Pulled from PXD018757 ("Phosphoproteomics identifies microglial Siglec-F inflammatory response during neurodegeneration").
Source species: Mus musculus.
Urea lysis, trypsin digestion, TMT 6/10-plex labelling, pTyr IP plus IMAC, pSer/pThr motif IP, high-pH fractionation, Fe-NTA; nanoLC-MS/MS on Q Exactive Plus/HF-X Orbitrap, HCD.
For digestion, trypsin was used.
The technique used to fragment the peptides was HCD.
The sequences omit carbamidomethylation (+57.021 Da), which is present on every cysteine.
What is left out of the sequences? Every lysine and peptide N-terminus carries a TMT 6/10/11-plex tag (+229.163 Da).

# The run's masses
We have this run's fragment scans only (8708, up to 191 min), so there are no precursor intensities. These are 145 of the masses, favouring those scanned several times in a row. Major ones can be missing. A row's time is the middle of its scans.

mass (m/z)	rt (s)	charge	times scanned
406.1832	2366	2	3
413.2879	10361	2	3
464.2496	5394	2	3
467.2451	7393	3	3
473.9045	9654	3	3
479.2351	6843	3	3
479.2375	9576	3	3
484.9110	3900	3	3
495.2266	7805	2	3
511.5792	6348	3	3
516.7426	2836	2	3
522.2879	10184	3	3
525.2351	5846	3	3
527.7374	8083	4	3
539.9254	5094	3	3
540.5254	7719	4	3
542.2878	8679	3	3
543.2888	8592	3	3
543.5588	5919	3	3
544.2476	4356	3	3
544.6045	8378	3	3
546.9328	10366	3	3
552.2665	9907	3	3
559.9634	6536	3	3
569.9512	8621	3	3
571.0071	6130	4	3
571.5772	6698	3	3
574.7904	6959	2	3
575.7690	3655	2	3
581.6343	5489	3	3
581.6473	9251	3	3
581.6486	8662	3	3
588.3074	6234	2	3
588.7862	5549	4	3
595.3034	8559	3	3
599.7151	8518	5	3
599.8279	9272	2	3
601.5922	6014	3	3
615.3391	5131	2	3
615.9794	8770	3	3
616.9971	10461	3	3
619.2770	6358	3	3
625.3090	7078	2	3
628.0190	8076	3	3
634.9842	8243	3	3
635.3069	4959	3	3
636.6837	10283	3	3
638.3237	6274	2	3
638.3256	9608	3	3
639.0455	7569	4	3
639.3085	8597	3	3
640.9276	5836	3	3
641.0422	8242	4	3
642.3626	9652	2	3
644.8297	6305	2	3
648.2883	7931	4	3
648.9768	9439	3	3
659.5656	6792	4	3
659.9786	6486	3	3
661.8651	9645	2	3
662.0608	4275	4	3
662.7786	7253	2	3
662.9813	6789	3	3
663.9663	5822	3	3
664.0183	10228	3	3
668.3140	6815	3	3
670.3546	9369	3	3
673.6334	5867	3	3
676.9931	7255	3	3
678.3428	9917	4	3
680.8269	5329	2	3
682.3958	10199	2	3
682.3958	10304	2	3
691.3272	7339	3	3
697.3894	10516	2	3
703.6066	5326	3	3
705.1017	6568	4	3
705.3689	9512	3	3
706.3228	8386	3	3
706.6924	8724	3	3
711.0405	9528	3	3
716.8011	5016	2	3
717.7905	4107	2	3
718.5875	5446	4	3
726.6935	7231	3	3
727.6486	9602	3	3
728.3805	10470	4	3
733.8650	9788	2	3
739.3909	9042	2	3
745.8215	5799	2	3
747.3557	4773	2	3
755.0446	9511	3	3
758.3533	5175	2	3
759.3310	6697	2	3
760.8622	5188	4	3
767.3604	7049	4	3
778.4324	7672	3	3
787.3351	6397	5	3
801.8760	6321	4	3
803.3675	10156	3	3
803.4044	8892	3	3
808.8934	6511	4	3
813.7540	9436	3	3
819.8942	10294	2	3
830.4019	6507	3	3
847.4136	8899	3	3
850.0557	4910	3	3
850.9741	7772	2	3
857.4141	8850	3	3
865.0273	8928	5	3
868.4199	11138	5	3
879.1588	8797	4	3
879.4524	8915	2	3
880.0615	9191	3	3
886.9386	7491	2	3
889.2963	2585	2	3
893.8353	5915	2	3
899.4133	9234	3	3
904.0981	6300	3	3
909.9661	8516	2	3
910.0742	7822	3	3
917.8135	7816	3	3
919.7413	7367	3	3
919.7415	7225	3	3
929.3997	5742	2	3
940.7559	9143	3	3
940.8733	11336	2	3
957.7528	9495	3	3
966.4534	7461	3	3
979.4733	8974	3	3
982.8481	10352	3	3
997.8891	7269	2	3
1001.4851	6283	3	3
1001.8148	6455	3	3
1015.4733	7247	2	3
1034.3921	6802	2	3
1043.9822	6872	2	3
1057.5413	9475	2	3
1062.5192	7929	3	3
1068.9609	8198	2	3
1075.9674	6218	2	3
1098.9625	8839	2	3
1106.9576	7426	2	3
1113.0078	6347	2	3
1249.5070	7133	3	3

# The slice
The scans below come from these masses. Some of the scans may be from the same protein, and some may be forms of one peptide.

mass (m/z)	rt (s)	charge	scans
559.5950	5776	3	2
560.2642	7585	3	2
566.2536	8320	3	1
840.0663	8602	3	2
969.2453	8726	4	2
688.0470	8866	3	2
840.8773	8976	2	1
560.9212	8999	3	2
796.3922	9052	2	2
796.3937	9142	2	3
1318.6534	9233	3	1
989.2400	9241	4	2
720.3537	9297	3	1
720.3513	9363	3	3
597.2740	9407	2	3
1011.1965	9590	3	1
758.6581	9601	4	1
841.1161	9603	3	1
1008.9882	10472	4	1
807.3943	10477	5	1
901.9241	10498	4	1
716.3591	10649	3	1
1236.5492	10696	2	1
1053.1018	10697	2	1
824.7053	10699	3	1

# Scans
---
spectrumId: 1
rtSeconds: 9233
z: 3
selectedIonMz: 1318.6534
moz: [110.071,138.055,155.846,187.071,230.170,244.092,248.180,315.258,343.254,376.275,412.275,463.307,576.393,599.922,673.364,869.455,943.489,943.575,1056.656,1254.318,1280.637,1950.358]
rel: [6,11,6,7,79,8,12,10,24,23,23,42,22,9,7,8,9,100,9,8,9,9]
Assignment: IS[Phospho]LNDDEEEKGTNPEGLSY[Phospho]STLPGNVISK, toss-up, 55%; or IS[Phospho]LNDDEEEKGTNPEGLS[Phospho]YSTLPGNVISK, long shot, 10%; or IS[Phospho]LNDDEEEKGTNPEGLSYS[Phospho]TLPGNVISK, long shot, 10%; or IS[Phospho]LNDDEEEKGTNPEGLSYST[Phospho]LPGNVISK, long shot, 5%; or something unlisted, long shot, 20%
Protein: Adhesion G protein-coupled receptor B3 (Adgrb3, Q80ZF8)
Peak annotations under the best match: 376.275 y1; 463.307 y2; 576.393 y3; 943.575 y7; 1056.656 y8; 343.254 b1; 412.275 b2-H3PO4; 869.455 b6-H3PO4; 315.258 a1; 187.071 EG internal; 230.170 cleaved tag

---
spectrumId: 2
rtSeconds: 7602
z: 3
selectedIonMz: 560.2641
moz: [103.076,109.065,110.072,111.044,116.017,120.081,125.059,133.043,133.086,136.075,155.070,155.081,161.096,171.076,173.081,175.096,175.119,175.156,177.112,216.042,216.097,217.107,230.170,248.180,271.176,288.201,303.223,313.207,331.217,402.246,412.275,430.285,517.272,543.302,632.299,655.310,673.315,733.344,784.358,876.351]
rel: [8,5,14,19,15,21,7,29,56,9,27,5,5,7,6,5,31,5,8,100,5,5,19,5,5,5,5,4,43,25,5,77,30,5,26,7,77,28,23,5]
Assignment: TVY[Phospho]LCTDDNLR, near certain, 99%
Protein: Adhesion G protein-coupled receptor B3 (Adgrb3, Q80ZF8)
Peak annotations: 175.119 y1; 288.201 y2; 402.246 y3; 517.272 y4; 632.299 y5; 733.344 y6; 331.217 b1; 430.285 b2; 673.315 b3; 271.176 y2-NH3; 876.351 y7-NH3; 412.275 b2-H2O; 655.310 b3-H2O; 303.223 a1; 133.043 Imm-C(cam); 136.075 Imm-Y; 216.042 Imm-Y(ph); 230.170 cleaved tag

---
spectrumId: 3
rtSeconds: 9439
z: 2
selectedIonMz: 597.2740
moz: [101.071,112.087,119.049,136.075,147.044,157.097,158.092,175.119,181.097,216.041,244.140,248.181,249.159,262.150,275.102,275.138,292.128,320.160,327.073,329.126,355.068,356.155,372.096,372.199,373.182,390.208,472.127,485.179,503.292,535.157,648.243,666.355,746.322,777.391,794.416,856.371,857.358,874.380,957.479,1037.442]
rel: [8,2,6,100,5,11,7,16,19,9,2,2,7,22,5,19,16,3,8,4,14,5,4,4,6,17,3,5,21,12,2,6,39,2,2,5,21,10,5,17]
Assignment: not identified

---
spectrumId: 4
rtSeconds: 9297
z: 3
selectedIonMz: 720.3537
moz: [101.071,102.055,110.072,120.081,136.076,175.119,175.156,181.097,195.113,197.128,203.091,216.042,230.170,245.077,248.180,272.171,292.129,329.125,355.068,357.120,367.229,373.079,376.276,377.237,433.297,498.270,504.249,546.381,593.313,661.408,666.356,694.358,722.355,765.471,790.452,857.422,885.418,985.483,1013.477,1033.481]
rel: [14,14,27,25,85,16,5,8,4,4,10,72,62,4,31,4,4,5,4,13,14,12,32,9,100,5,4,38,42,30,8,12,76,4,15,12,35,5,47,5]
Assignment: FTDEYQLY[Phospho]EDIGK, near certain, 99%
Protein: Calcium/calmodulin-dependent protein kinase type II subunit beta (Camk2b, P28652)
Peak annotations: 376.276 y1; 433.297 y2; 546.381 y3; 661.408 y4; 790.452 y5; 1033.481 y6; 377.237 b1; 593.313 b3; 722.355 b4; 885.418 b5; 1013.477 b6; 694.358 a4; 857.422 a5; 985.483 a6; 245.077 DE internal; 292.129 YQ internal; 329.125 LY[Phospho]-CO internal; 355.068 Y[Phospho]E-H2O internal; 357.120 LY[Phospho] internal; 373.079 Y[Phospho]E internal; 101.071 Imm-Q; 102.055 Imm-E; 120.081 Imm-F; 136.076 Imm-Y; 216.042 Imm-Y(ph); 230.170 cleaved tag

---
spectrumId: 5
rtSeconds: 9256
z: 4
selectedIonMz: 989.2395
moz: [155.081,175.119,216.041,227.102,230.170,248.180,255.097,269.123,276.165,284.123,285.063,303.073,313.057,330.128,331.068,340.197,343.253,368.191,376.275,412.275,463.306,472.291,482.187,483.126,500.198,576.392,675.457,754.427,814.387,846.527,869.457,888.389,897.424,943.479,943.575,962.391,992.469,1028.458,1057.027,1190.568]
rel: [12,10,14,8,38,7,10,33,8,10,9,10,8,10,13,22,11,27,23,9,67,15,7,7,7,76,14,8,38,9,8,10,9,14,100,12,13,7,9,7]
Assignment: IS[Phospho]LNDDEEEKGTNPEGLSY[Phospho]STLPGNVISK, toss-up, 55%; or IS[Phospho]LNDDEEEKGTNPEGLSYS[Phospho]TLPGNVISK, long shot, 15%; or IS[Phospho]LNDDEEEKGTNPEGLS[Phospho]YSTLPGNVISK, long shot, 10%; or IS[Phospho]LNDDEEEKGTNPEGLSYST[Phospho]LPGNVISK, long shot, 5%
Protein: Adhesion G protein-coupled receptor B3 (Adgrb3, Q80ZF8)
Peak annotations under the best match: 376.275 y1; 463.306 y2; 576.392 y3; 675.457 y4; 846.527 y6; 943.575 y7; 472.291 y7++; 343.253 b1; 992.469 b13++; 1190.568 b17++; 412.275 b2-H3PO4; 754.427 b5-H3PO4; 869.457 b6-H3PO4; 943.479 b13-H3PO4++; 155.081 PG internal; 227.102 PE internal; 269.123 PGN internal; 284.123 PEG internal; 303.073 SY[Phospho]-CO internal; 313.057 SY[Phospho]-H2O internal; 331.068 SY[Phospho] internal; 368.191 PGNV internal; 216.041 Imm-Y(ph); 230.170 cleaved tag

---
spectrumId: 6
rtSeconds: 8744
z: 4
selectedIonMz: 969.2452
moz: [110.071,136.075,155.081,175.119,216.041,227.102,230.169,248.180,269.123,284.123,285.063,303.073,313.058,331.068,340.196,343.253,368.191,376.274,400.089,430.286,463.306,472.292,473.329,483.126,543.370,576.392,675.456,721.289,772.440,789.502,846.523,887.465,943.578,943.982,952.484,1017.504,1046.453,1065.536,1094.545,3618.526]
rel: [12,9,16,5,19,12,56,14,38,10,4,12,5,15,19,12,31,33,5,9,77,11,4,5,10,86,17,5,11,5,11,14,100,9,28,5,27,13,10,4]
Assignment: ISLNDDEEEKGTNPEGLSY[Phospho]STLPGNVISK, likely, 70%; or ISLNDDEEEKGTNPEGLS[Phospho]YSTLPGNVISK, long shot, 10%; or ISLNDDEEEKGTNPEGLSYS[Phospho]TLPGNVISK, long shot, 10%; or ISLNDDEEEKGTNPEGLSYST[Phospho]LPGNVISK, long shot, 5%
Protein: Adhesion G protein-coupled receptor B3 (Adgrb3, Q80ZF8)
Peak annotations under the best match: 376.274 y1; 463.306 y2; 576.392 y3; 675.456 y4; 789.502 y5; 846.523 y6; 943.578 y7; 472.292 y7++; 343.253 b1; 430.286 b2; 543.370 b3; 772.440 b5; 887.465 b6; 952.484 b13++; 1065.536 b15++; 155.081 PG internal; 227.102 PE internal; 269.123 PGN internal; 284.123 PEG internal; 303.073 SY[Phospho]-CO internal; 313.058 SY[Phospho]-H2O internal; 331.068 SY[Phospho] internal; 368.191 PGNV internal; 136.075 Imm-Y; 216.041 Imm-Y(ph); 230.169 cleaved tag

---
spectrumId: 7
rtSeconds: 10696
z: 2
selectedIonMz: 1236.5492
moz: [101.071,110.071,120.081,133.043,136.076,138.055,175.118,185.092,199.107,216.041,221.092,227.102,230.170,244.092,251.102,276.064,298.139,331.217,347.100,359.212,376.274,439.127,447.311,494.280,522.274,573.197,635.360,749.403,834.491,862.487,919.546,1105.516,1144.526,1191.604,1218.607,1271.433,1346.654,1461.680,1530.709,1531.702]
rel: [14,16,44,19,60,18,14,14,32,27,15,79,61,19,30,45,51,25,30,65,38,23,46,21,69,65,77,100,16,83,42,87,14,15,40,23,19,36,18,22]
Assignment: EYLNLY[Phospho]LQDSPEACDYGL, near certain, 99%
Protein: Glutathione S-transferase omega-1 (Gsto1, O09131)
Peak annotations: 359.212 b1; 522.274 b2; 635.360 b3; 749.403 b4; 862.487 b5; 1105.516 b6; 1218.607 b7; 1346.654 b8; 1461.680 b9; 1530.709 b10-H2O; 1531.702 b10-NH3; 331.217 a1; 494.280 a2; 834.491 a5; 185.092 SP internal; 199.107 PE-CO internal; 221.092 YG internal; 227.102 PE internal; 244.092 QD internal; 276.064 CD internal; 298.139 PEA internal; 347.100 ACD internal; 439.127 CDY internal; 573.197 PEACD internal; 101.071 Imm-Q; 133.043 Imm-C(cam); 136.076 Imm-Y; 216.041 Imm-Y(ph); 230.170 cleaved tag

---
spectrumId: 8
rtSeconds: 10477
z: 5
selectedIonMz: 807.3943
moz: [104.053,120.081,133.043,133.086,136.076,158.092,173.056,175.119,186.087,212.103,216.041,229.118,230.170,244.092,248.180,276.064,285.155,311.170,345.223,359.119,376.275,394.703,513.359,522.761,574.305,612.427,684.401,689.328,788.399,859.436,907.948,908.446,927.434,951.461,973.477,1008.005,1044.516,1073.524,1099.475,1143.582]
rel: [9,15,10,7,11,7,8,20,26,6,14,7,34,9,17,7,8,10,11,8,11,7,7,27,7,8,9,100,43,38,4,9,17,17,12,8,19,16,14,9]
Assignment: AEGSDVANAVLDGADCIMLSGETAKGDY[Phospho]PLEAVR, very likely, 90%
Protein: Pyruvate kinase PKM (Pkm, P52480)
Peak annotations: 175.119 y1; 345.223 y3; 684.401 y6; 927.434 y7; 1099.475 y9; 907.948 y14++; 951.461 y15++; 1008.005 y16++; 1073.524 y17++; 574.305 b4; 689.328 b5; 788.399 b6; 859.436 b7; 973.477 b8; 1044.516 b9; 1143.582 b10; 158.092 y1-NH3; 173.056 DG internal; 186.087 AN internal; 229.118 LD internal; 244.092 DGA internal; 276.064 DC internal; 285.155 VAN internal; 359.119 DGAD internal; 104.053 Imm-M; 133.043 Imm-C(cam); 136.076 Imm-Y; 216.041 Imm-Y(ph); 230.170 cleaved tag; 908.446 y14++ 13C

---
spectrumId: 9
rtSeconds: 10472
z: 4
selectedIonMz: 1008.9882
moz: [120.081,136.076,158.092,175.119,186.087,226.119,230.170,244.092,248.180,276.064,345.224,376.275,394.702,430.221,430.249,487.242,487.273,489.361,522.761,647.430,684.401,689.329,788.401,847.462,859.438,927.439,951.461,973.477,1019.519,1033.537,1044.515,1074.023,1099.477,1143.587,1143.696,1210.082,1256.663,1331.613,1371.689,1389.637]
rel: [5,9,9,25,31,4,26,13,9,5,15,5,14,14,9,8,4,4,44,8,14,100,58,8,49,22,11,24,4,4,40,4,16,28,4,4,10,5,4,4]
The same neutral mass as scan 8, at another charge and at about the same time. The peaks in common include scan 8's b9, b10, y1, y3, y6, y7, y9 and y15++.
Assignment: AEGSDVANAVLDGADCIMLSGETAKGDY[Phospho]PLEAVR, very likely, 85%; or AEGSDVANAVLDGADCIMLS[Phospho]GETAKGDYPLEAVR, long shot, 5%; or AEGSDVANAVLDGADCIMLSGET[Phospho]AKGDYPLEAVR, long shot, 5%
Protein: Pyruvate kinase PKM (Pkm, P52480)
Peak annotations under the best match: 175.119 y1; 345.224 y3; 684.401 y6; 927.439 y7; 1099.477 y9; 951.461 y15++; 1210.082 y19++; 1331.613 y22++; 430.249 b2; 487.273 b3; 689.329 b5; 788.401 b6; 859.438 b7; 973.477 b8; 1044.515 b9; 1143.587 b10; 1256.663 b11; 1371.689 b12; 158.092 y1-NH3; 186.087 AN internal; 244.092 DGA internal; 276.064 DC internal; 136.076 Imm-Y; 230.170 cleaved tag

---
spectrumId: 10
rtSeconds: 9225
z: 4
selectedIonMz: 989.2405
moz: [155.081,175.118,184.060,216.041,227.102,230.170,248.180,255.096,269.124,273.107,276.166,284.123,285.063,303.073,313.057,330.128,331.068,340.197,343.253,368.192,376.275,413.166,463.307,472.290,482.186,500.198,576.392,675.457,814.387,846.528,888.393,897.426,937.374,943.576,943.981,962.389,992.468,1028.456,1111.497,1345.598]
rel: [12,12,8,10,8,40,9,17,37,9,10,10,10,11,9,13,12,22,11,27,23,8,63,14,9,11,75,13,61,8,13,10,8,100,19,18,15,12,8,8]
Assignment: IS[Phospho]LNDDEEEKGTNPEGLSY[Phospho]STLPGNVISK, toss-up, 50%; or IS[Phospho]LNDDEEEKGTNPEGLS[Phospho]YSTLPGNVISK, long shot, 10%; or IS[Phospho]LNDDEEEKGTNPEGLSYS[Phospho]TLPGNVISK, long shot, 10%; or IS[Phospho]LNDDEEEKGTNPEGLSYST[Phospho]LPGNVISK, long shot, 5%; or something unlisted, long shot, 25%
Protein: Adhesion G protein-coupled receptor B3 (Adgrb3, Q80ZF8), if the peptide is right
Peak annotations under the best match: 376.275 y1; 463.307 y2; 576.392 y3; 675.457 y4; 846.528 y6; 943.576 y7; 472.290 y7++; 343.253 b1; 992.468 b13++; 155.081 PG internal; 227.102 PE internal; 269.124 PGN internal; 284.123 PEG internal; 303.073 SY[Phospho]-CO internal; 313.057 SY[Phospho]-H2O internal; 331.068 SY[Phospho] internal; 368.192 PGNV internal; 216.041 Imm-Y(ph); 230.170 cleaved tag

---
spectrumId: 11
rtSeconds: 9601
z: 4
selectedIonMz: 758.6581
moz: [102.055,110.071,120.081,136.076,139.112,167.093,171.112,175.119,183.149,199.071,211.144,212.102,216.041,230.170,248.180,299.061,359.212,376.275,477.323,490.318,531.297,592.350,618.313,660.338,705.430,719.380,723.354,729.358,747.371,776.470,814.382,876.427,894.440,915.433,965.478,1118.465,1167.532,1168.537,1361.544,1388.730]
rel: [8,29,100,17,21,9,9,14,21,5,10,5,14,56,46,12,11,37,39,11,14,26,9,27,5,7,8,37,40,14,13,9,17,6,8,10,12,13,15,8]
Assignment: EATESFASDPILY[Phospho]RPVAVALDTK, near certain, 98%
Protein: Pyruvate kinase PKM (Pkm, P52480)
Peak annotations: 376.275 y1; 477.323 y2; 592.350 y3; 705.430 y4; 776.470 y5; 359.212 b1; 531.297 b3; 660.338 b4; 747.371 b5; 894.440 b6; 965.478 b7; 1167.532 b9; 729.358 b5-H2O; 876.427 b6-H2O; 719.380 a5; 171.112 VA internal; 183.149 PI-CO internal; 211.144 PI internal; 723.354 PILY[Phospho]R internal; 102.055 Imm-E; 120.081 Imm-F; 136.076 Imm-Y; 216.041 Imm-Y(ph); 230.170 cleaved tag; 1168.537 b9 13C

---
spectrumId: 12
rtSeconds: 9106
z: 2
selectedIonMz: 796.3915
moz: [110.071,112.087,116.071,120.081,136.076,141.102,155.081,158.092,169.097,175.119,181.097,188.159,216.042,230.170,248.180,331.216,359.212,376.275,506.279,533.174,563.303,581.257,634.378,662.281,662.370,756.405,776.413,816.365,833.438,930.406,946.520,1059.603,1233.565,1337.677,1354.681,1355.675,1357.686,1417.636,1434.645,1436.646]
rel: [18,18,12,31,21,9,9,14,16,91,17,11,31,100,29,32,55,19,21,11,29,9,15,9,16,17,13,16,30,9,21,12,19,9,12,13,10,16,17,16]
Assignment: EFGVNGLIY[Phospho]DR, near certain, 99%
Protein: Glycerophosphocholine phosphodiesterase GPCPD1 (Gpcpd1, Q8C0L9)
Peak annotations: 175.119 y1; 533.174 y3; 816.365 y6; 930.406 y7; 1233.565 y10; 359.212 b1; 506.279 b2; 563.303 b3; 662.370 b4; 776.413 b5; 833.438 b6; 946.520 b7; 1059.603 b8; 158.092 y1-NH3; 331.216 a1; 634.378 a4; 112.087 Imm-R-NH3; 120.081 Imm-F; 136.076 Imm-Y; 216.042 Imm-Y(ph); 230.170 cleaved tag

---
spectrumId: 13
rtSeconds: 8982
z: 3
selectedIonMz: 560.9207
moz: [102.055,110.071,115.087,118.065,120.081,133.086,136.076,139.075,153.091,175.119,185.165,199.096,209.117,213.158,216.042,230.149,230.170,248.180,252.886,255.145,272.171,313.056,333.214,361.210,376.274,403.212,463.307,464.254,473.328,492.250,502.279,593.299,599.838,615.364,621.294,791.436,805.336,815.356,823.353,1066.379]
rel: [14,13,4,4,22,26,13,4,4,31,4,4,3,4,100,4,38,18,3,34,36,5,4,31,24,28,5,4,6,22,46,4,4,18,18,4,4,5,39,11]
Assignment: MMESDY[Phospho]IVMPR, near certain, 98%
Protein: Adhesion G protein-coupled receptor B3 (Adgrb3, Q80ZF8)
Peak annotations: 175.119 y1; 272.171 y2; 403.212 y3; 502.279 y4; 615.364 y5; 361.210 b1; 492.250 b2; 621.294 b3; 823.353 b5; 1066.379 b6; 255.145 y2-NH3; 805.336 b5-H2O; 333.214 a1; 464.254 a2; 593.299 a3; 185.165 IV-CO internal; 213.158 IV internal; 102.055 Imm-E; 136.076 Imm-Y; 216.042 Imm-Y(ph); 230.170 cleaved tag

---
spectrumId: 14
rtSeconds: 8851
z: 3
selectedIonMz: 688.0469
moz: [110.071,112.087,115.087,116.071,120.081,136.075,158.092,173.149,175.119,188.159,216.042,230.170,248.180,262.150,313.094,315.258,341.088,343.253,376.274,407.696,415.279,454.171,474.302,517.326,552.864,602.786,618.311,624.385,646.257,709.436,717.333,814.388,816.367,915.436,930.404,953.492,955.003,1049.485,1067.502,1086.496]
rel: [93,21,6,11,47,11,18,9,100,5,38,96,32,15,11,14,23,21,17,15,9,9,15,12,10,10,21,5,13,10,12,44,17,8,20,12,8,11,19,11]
Compared with scan 12, this peptide measures about 470.35 Da heavier. The peaks in common include scan 12's y1, y6 and y7.
Assignment: LKEFGVNGLIY[Phospho]DR, near certain, 99%
Protein: Glycerophosphocholine phosphodiesterase GPCPD1 (Gpcpd1, Q8C0L9)
Peak annotations: 175.119 y1; 646.257 y4; 816.367 y6; 930.404 y7; 1086.496 y9; 343.253 b1; 415.279 b3++; 517.326 b5++; 158.092 y1-NH3; 315.258 a1; 112.087 Imm-R-NH3; 120.081 Imm-F; 136.075 Imm-Y; 216.042 Imm-Y(ph); 230.170 cleaved tag

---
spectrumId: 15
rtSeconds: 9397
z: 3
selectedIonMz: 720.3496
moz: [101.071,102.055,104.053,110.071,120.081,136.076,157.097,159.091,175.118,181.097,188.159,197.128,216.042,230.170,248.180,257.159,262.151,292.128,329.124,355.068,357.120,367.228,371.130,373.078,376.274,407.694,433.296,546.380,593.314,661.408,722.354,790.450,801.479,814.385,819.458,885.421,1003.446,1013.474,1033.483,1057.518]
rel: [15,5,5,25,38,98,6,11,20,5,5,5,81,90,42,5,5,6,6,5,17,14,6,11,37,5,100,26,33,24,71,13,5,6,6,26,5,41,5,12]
Same precursor as scan 4, but 2 min later. Shared peaks include that scan's b5, b6, y1, y2, y3, y4, y5 and y6.
Assignment: FTDEYQLY[Phospho]EDIGK, near certain, 99%
Protein: Calcium/calmodulin-dependent protein kinase type II subunit beta (Camk2b, P28652)
Peak annotations: 376.274 y1; 433.296 y2; 546.380 y3; 661.408 y4; 790.450 y5; 1033.483 y6; 593.314 b3; 722.354 b4; 885.421 b5; 1013.474 b6; 292.128 YQ internal; 329.124 LY[Phospho]-CO internal; 355.068 Y[Phospho]E-H2O internal; 357.120 LY[Phospho] internal; 373.078 Y[Phospho]E internal; 101.071 Imm-Q; 102.055 Imm-E; 120.081 Imm-F; 136.076 Imm-Y; 216.042 Imm-Y(ph); 230.170 cleaved tag

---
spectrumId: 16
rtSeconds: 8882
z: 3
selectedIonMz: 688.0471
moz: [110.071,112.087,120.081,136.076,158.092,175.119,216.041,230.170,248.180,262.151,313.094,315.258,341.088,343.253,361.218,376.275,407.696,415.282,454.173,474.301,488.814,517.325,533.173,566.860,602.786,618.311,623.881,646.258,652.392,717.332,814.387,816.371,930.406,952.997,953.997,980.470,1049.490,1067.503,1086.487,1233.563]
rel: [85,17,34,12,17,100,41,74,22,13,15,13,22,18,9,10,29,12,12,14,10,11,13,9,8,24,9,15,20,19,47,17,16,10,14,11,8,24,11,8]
Same precursor as scan 14. Shared peaks include that scan's b1, b3++, b5++, y1, y4, y6, y7 and y9.
Assignment: LKEFGVNGLIY[Phospho]DR, near certain, 99%
Protein: Glycerophosphocholine phosphodiesterase GPCPD1 (Gpcpd1, Q8C0L9)
Peak annotations: 175.119 y1; 533.173 y3; 646.258 y4; 816.371 y6; 930.406 y7; 1086.487 y9; 1233.563 y10; 343.253 b1; 415.282 b3++; 488.814 b4++; 517.325 b5++; 566.860 b6++; 623.881 b7++; 652.392 b8++; 158.092 y1-NH3; 315.258 a1; 112.087 Imm-R-NH3; 120.081 Imm-F; 136.076 Imm-Y; 216.041 Imm-Y(ph); 230.170 cleaved tag

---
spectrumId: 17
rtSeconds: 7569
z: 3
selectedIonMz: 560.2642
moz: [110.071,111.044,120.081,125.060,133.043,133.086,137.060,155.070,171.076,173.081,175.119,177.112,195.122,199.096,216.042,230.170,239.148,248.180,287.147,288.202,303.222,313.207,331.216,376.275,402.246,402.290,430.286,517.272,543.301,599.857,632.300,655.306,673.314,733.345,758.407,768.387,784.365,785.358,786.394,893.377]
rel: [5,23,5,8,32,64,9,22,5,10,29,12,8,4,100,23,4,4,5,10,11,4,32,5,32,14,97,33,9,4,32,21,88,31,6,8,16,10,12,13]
Same precursor as scan 2. The peaks in common include scan 2's b2, b3, y1, y2, y3, y4, y5 and y6.
Assignment: TVY[Phospho]LCTDDNLR, near certain, 99%
Protein: Adhesion G protein-coupled receptor B3 (Adgrb3, Q80ZF8)
Peak annotations: 175.119 y1; 288.202 y2; 402.246 y3; 517.272 y4; 632.300 y5; 733.345 y6; 893.377 y7; 331.216 b1; 430.286 b2; 673.314 b3; 786.394 b4; 655.306 b3-H2O; 768.387 b4-H2O; 303.222 a1; 402.290 a2; 758.407 a4; 133.043 Imm-C(cam); 216.042 Imm-Y(ph); 230.170 cleaved tag

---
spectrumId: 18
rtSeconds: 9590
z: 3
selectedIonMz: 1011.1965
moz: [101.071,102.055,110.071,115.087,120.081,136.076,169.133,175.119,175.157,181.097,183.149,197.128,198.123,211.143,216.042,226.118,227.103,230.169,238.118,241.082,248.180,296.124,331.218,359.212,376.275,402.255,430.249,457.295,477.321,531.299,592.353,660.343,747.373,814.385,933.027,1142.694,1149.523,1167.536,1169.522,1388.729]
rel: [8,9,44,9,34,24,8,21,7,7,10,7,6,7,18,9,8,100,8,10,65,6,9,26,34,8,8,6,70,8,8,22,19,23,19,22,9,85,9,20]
The same neutral mass as scan 11, at another charge and at about the same time. Recurring here: scan 11's b1, b3, b4, b5, b9, y1, y2 and y3.
Assignment: EATESFASDPILY[Phospho]RPVAVALDTK, very likely, 90%
Protein: Pyruvate kinase PKM (Pkm, P52480)
Peak annotations: 376.275 y1; 477.321 y2; 592.353 y3; 1142.694 y9; 933.027 y14++; 359.212 b1; 430.249 b2; 531.299 b3; 660.343 b4; 747.373 b5; 1167.536 b9; 1149.523 b9-H2O; 331.218 a1; 402.255 a2; 169.133 PV-CO internal; 183.149 PI-CO internal; 197.128 PV internal; 211.143 PI internal; 102.055 Imm-E; 120.081 Imm-F; 136.076 Imm-Y; 216.042 Imm-Y(ph); 230.169 cleaved tag

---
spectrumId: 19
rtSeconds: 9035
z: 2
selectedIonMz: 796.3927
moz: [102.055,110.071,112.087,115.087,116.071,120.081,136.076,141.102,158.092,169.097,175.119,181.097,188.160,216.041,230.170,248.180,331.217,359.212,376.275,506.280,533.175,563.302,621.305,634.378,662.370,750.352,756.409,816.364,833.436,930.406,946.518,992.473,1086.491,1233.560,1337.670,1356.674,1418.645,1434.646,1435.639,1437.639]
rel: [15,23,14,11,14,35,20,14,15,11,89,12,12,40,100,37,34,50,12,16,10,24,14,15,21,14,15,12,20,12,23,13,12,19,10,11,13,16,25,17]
The same precursor as scan 12. The peaks in common include that scan's b4, b6, b7, y1, y3, y6, y7 and y10.
Assignment: EFGVNGLIY[Phospho]DR, near certain, 99%
Protein: Glycerophosphocholine phosphodiesterase GPCPD1 (Gpcpd1, Q8C0L9)
Peak annotations: 175.119 y1; 533.175 y3; 816.364 y6; 930.406 y7; 1086.491 y9; 1233.560 y10; 359.212 b1; 506.280 b2; 563.302 b3; 662.370 b4; 833.436 b6; 946.518 b7; 158.092 y1-NH3; 331.217 a1; 634.378 a4; 102.055 Imm-E; 112.087 Imm-R-NH3; 120.081 Imm-F; 136.076 Imm-Y; 216.041 Imm-Y(ph); 230.170 cleaved tag

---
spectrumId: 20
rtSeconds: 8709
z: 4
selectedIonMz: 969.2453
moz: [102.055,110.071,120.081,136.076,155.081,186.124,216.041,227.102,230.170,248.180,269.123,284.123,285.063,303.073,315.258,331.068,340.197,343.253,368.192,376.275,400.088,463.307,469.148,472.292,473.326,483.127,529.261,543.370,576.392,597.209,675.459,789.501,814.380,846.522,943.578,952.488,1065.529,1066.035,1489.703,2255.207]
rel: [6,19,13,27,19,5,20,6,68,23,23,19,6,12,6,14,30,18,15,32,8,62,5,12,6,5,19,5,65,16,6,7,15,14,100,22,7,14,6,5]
Assignment: ISLNDDEEEKGTNPEGLSY[Phospho]STLPGNVISK, likely, 75%; or ISLNDDEEEKGTNPEGLS[Phospho]YSTLPGNVISK, long shot, 5%; or ISLNDDEEEKGTNPEGLSYS[Phospho]TLPGNVISK, long shot, 5%; or something unlisted, long shot, 15%
Protein: Adhesion G protein-coupled receptor B3 (Adgrb3, Q80ZF8)
Peak annotations under the best match: 376.275 y1; 463.307 y2; 576.392 y3; 675.459 y4; 789.501 y5; 846.522 y6; 943.578 y7; 472.292 y7++; 343.253 b1; 543.370 b3; 952.488 b13++; 1065.529 b15++; 315.258 a1; 155.081 PG internal; 227.102 PE internal; 269.123 PGN internal; 284.123 PEG internal; 303.073 SY[Phospho]-CO internal; 331.068 SY[Phospho] internal; 368.192 PGNV internal; 102.055 Imm-E; 136.076 Imm-Y; 216.041 Imm-Y(ph); 230.170 cleaved tag; 1066.035 b15++ 13C

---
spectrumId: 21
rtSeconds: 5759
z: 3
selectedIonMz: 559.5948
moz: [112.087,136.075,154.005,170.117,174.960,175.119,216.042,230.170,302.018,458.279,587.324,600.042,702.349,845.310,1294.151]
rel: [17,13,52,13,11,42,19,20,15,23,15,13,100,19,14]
Assignment: LDEDLAGY[Phospho]CRR, very likely, 90%
Protein: 2',3'-cyclic-nucleotide 3'-phosphodiesterase (Cnp, P16330)
Peak annotations: 175.119 y1; 458.279 b2; 587.324 b3; 702.349 b4; 845.310 y6-NH3; 112.087 Imm-R-NH3; 136.075 Imm-Y; 216.042 Imm-Y(ph); 230.170 cleaved tag

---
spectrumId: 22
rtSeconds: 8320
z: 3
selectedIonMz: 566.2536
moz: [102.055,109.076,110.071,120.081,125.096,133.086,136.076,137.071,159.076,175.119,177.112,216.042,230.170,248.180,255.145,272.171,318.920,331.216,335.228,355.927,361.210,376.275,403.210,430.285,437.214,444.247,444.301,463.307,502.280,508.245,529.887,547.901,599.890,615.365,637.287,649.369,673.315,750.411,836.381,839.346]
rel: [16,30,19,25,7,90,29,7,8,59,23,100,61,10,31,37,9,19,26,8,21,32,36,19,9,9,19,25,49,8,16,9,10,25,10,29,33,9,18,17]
Against scan 13, this peptide measures about 16.00 Da heavier. Shared peaks include scan 13's b1, y1, y2, y3, y4 and y5. Shifted by that mass: that scan's b2 to 508.245, b3 to 637.287, b5 to 839.346.
Assignment: MM[Oxidation]ESDY[Phospho]IVMPR, very likely, 95%
Protein: Adhesion G protein-coupled receptor B3 (Adgrb3, Q80ZF8)
Peak annotations: 175.119 y1; 272.171 y2; 403.210 y3; 502.280 y4; 615.365 y5; 361.210 b1; 508.245 b2; 637.287 b3; 839.346 b5; 255.145 y2-NH3; 444.247 b2-CH4SO; 102.055 Imm-E; 136.076 Imm-Y; 216.042 Imm-Y(ph); 230.170 cleaved tag

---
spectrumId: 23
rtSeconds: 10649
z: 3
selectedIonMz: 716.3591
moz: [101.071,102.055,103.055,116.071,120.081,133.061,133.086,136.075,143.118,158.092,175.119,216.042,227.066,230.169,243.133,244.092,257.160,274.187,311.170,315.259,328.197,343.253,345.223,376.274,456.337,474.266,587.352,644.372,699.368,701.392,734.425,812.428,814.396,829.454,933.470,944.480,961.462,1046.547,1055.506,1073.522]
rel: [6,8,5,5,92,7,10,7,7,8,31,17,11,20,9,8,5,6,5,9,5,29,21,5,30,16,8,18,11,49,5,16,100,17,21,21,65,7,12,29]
Assignment: LIY[Phospho]DFIEDQGGLEAVR, near certain, 99%
Protein: Actin nucleation-promoting factor WAS (Was, P70315)
Peak annotations: 175.119 y1; 274.187 y2; 345.223 y3; 474.266 y4; 587.352 y5; 644.372 y6; 701.392 y7; 829.454 y8; 944.480 y9; 1073.522 y10; 343.253 b1; 456.337 b2; 699.368 b3; 814.396 b4; 961.462 b5; 158.092 y1-NH3; 257.160 y2-NH3; 328.197 y3-NH3; 812.428 y8-NH3; 1055.506 y10-H2O; 315.259 a1; 933.470 a5; 243.133 IE internal; 244.092 DQ internal; 101.071 Imm-Q; 102.055 Imm-E; 120.081 Imm-F; 136.075 Imm-Y; 216.042 Imm-Y(ph); 230.169 cleaved tag

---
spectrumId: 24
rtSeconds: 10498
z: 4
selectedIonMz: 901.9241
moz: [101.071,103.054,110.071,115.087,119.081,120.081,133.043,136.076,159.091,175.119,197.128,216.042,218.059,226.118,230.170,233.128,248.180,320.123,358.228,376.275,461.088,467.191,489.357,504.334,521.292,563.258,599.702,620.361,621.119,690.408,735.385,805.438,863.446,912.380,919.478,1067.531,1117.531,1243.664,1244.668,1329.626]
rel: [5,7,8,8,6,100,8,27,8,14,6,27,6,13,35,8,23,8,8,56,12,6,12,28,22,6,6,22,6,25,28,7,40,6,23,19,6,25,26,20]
Assignment: QYVDQFGFDVVTCCGY[Phospho]LPQVNDWQK, likely, 80%; or QYVDQFGFDVVT[Phospho]CCGYLPQVNDWQK, long shot, 20%
Protein: Ketosamine-3-kinase (Fn3krp, Q8K274)
Peak annotations under the best match: 376.275 y1; 504.334 y2; 690.408 y3; 805.438 y4; 919.478 y5; 1243.664 y8; 358.228 b1; 521.292 b2; 620.361 b3; 735.385 b4; 863.446 b5; 1067.531 b7; 1329.626 b9; 218.059 CG internal; 226.118 PQ internal; 320.123 GFD internal; 461.088 CGY[Phospho] internal; 467.191 FGFD internal; 621.119 CCGY[Phospho] internal; 101.071 Imm-Q; 120.081 Imm-F; 133.043 Imm-C(cam); 136.076 Imm-Y; 159.091 Imm-W; 216.042 Imm-Y(ph); 230.170 cleaved tag; 1244.668 y8 13C

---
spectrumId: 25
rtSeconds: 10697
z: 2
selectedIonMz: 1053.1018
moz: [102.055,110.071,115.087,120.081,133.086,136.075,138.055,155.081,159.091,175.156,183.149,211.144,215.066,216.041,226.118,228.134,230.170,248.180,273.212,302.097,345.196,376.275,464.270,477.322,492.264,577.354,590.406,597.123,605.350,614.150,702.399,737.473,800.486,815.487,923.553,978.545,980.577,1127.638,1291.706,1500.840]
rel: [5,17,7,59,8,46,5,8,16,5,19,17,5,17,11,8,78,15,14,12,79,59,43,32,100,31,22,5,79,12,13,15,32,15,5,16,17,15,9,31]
Assignment: DFLPLYFGWFLTK, near certain, 99%
Protein: 2',3'-cyclic-nucleotide 3'-phosphodiesterase (Cnp, P16330)
Peak annotations: 376.275 y1; 477.322 y2; 590.406 y3; 737.473 y4; 923.553 y5; 980.577 y6; 1127.638 y7; 1500.840 y10; 345.196 b1; 492.264 b2; 605.350 b3; 702.399 b4; 815.487 b5; 978.545 b6; 464.270 a2; 577.354 a3; 183.149 LP-CO internal; 211.144 LP internal; 120.081 Imm-F; 136.075 Imm-Y; 159.091 Imm-W; 230.170 cleaved tag

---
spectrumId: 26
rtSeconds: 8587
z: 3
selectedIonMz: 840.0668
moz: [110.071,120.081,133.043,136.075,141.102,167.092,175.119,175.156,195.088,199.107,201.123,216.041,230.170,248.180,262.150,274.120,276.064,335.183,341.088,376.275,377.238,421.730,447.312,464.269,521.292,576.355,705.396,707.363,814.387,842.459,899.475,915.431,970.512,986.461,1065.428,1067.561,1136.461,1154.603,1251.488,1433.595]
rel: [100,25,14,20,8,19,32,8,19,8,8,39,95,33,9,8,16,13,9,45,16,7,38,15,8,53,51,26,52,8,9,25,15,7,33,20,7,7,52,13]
Assignment: FSGWY[Phospho]DADLSPAGHEEAK, near certain, 99%
Protein: Phosphoglycerate mutase 1 (Pgam1, Q9DBJ1)
Peak annotations: 376.275 y1; 447.312 y2; 576.355 y3; 705.396 y4; 842.459 y5; 421.730 y5++; 899.475 y6; 970.512 y7; 1067.561 y8; 1154.603 y9; 377.238 b1; 464.269 b2; 521.292 b3; 707.363 b4; 1065.428 b6; 1136.461 b7; 1251.488 b8; 1433.595 b10-H2O; 167.092 GH-CO internal; 195.088 GH internal; 201.123 LS internal; 110.071 Imm-H; 120.081 Imm-F; 136.075 Imm-Y; 216.041 Imm-Y(ph); 230.170 cleaved tag

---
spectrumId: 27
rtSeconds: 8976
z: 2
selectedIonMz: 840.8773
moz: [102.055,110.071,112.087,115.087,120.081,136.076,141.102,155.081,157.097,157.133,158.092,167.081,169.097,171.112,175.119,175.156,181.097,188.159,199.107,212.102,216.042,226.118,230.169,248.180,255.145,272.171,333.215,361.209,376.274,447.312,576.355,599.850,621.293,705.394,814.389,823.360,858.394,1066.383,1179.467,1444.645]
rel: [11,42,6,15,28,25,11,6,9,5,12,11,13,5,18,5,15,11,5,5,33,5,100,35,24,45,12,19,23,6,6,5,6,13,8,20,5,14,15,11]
Same neutral mass as scan 13, in a different charge state and at about the same time. Recurring here: that scan's b1, b3, b5, b6, y1 and y2.
Assignment: MMESDY[Phospho]IVMPR, near certain, 99%
Protein: Adhesion G protein-coupled receptor B3 (Adgrb3, Q80ZF8)
Peak annotations: 175.119 y1; 272.171 y2; 858.394 y6; 361.209 b1; 621.293 b3; 823.360 b5; 1066.383 b6; 1179.467 b7; 158.092 y1-NH3; 255.145 y2-NH3; 333.215 a1; 102.055 Imm-E; 112.087 Imm-R-NH3; 136.076 Imm-Y; 216.042 Imm-Y(ph); 230.169 cleaved tag

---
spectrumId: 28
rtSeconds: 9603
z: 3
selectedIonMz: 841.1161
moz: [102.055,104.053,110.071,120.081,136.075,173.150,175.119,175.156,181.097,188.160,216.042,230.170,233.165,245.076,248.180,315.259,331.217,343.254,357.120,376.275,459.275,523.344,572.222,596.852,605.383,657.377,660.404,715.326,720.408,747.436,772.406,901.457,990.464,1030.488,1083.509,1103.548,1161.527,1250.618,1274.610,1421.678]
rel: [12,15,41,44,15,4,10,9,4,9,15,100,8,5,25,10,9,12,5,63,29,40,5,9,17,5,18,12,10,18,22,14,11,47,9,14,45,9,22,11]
Assignment: LY[Phospho]EWISIDKDDTGAK, very likely, 90%
Protein: Phosphatidylinositol 3,4,5-trisphosphate 5-phosphatase 2 (Inppl1, Q6P549)
Peak annotations: 376.275 y1; 605.383 y4; 720.408 y5; 596.852 y7++; 343.254 b1; 715.326 b3; 901.457 b10++; 1083.509 b6-H2O; 315.259 a1; 102.055 Imm-E; 136.075 Imm-Y; 216.042 Imm-Y(ph); 230.170 cleaved tag

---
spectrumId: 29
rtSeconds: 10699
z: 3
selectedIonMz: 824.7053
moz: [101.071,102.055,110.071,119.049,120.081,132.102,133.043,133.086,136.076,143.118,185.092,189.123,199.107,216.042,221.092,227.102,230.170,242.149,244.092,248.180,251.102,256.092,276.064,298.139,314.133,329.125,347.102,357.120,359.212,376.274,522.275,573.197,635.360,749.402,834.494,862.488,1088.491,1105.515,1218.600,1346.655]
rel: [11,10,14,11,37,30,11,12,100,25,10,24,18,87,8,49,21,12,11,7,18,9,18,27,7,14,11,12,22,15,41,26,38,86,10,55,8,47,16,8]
Same neutral mass as scan 7, at another charge and at about the same time. Recurring here: that scan's b1, b2, b3, b4, b5, b6, b7 and b8.
Assignment: EYLNLY[Phospho]LQDSPEACDYGL, near certain, 99%
Protein: Glutathione S-transferase omega-1 (Gsto1, O09131)
Peak annotations: 132.102 y1; 189.123 y2; 359.212 b1; 522.275 b2; 635.360 b3; 749.402 b4; 862.488 b5; 1105.515 b6; 1218.600 b7; 1346.655 b8; 1088.491 b6-NH3; 834.494 a5; 185.092 SP internal; 199.107 PE-CO internal; 221.092 YG internal; 227.102 PE internal; 242.149 LQ internal; 244.092 QD internal; 276.064 CD internal; 298.139 PEA internal; 314.133 SPE internal; 329.125 LY[Phospho]-CO internal; 347.102 ACD internal; 357.120 LY[Phospho] internal; 573.197 PEACD internal; 101.071 Imm-Q; 102.055 Imm-E; 133.043 Imm-C(cam); 136.076 Imm-Y; 216.042 Imm-Y(ph); 230.170 cleaved tag

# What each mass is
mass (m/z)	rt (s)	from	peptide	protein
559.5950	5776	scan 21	LDEDLAGY[Phospho]CRR	Cnp
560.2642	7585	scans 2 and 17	TVY[Phospho]LCTDDNLR	Adgrb3
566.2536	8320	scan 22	MM[Oxidation]ESDY[Phospho]IVMPR	Adgrb3
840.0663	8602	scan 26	FSGWY[Phospho]DADLSPAGHEEAK	Pgam1
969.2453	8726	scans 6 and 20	ISLNDDEEEKGTNPEGLSY[Phospho]STLPGNVISK (site uncertain)	Adgrb3
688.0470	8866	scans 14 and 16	LKEFGVNGLIY[Phospho]DR	Gpcpd1
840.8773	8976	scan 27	MMESDY[Phospho]IVMPR	Adgrb3
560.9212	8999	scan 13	MMESDY[Phospho]IVMPR	Adgrb3
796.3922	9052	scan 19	EFGVNGLIY[Phospho]DR	Gpcpd1
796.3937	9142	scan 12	EFGVNGLIY[Phospho]DR	Gpcpd1
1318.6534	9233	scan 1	IS[Phospho]LNDDEEEKGTNPEGLSY[Phospho]STLPGNVISK (site uncertain)	Adgrb3
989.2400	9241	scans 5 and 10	IS[Phospho]LNDDEEEKGTNPEGLSY[Phospho]STLPGNVISK (site uncertain)	Adgrb3
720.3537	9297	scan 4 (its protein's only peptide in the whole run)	FTDEYQLY[Phospho]EDIGK	Camk2b (rests on one peptide)
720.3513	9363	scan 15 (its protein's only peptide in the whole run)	FTDEYQLY[Phospho]EDIGK	Camk2b (rests on one peptide)
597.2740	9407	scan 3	unlabelled	-
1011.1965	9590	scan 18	EATESFASDPILY[Phospho]RPVAVALDTK	Pkm
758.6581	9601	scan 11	EATESFASDPILY[Phospho]RPVAVALDTK	Pkm
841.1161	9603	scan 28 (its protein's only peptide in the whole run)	LY[Phospho]EWISIDKDDTGAK	Inppl1 (rests on one peptide)
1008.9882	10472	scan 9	AEGSDVANAVLDGADCIMLSGETAKGDY[Phospho]PLEAVR (site uncertain)	Pkm
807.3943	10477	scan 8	AEGSDVANAVLDGADCIMLSGETAKGDY[Phospho]PLEAVR	Pkm
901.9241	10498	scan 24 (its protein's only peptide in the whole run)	QYVDQFGFDVVTCCGY[Phospho]LPQVNDWQK (site uncertain)	Fn3krp (rests on one peptide)
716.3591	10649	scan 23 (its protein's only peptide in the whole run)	LIY[Phospho]DFIEDQGGLEAVR	Was (rests on one peptide)
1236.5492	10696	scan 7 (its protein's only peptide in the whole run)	EYLNLY[Phospho]LQDSPEACDYGL	Gsto1 (rests on one peptide)
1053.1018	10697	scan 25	DFLPLYFGWFLTK	Cnp
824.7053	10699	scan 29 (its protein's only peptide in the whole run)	EYLNLY[Phospho]LQDSPEACDYGL	Gsto1 (rests on one peptide)

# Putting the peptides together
- Scans 1, 2, 5, 6, 13, 17, 20, 22 and 27: 3 peptides of Adhesion G protein-coupled receptor B3 (Adgrb3, Q80ZF8). These scans cover residues 1219-1247, 1280-1290 and 1303-1313 of its 1522 residues. Scan 10 may belong here too.
- Scans 8, 9, 11 and 18: 2 peptides of Pyruvate kinase PKM (Pkm, P52480). These scans cover residues 93-115 and 343-376 of its 531 residues.
- Scans 12, 14, 16 and 19: 2 peptides of Glycerophosphocholine phosphodiesterase GPCPD1 (Gpcpd1, Q8C0L9). These scans cover residues 601-613 of its 675 residues.
- Scans 21 and 25: 2 peptides of 2',3'-cyclic-nucleotide 3'-phosphodiesterase (Cnp, P16330). These scans cover residues 103-113 and 183-195 of its 420 residues.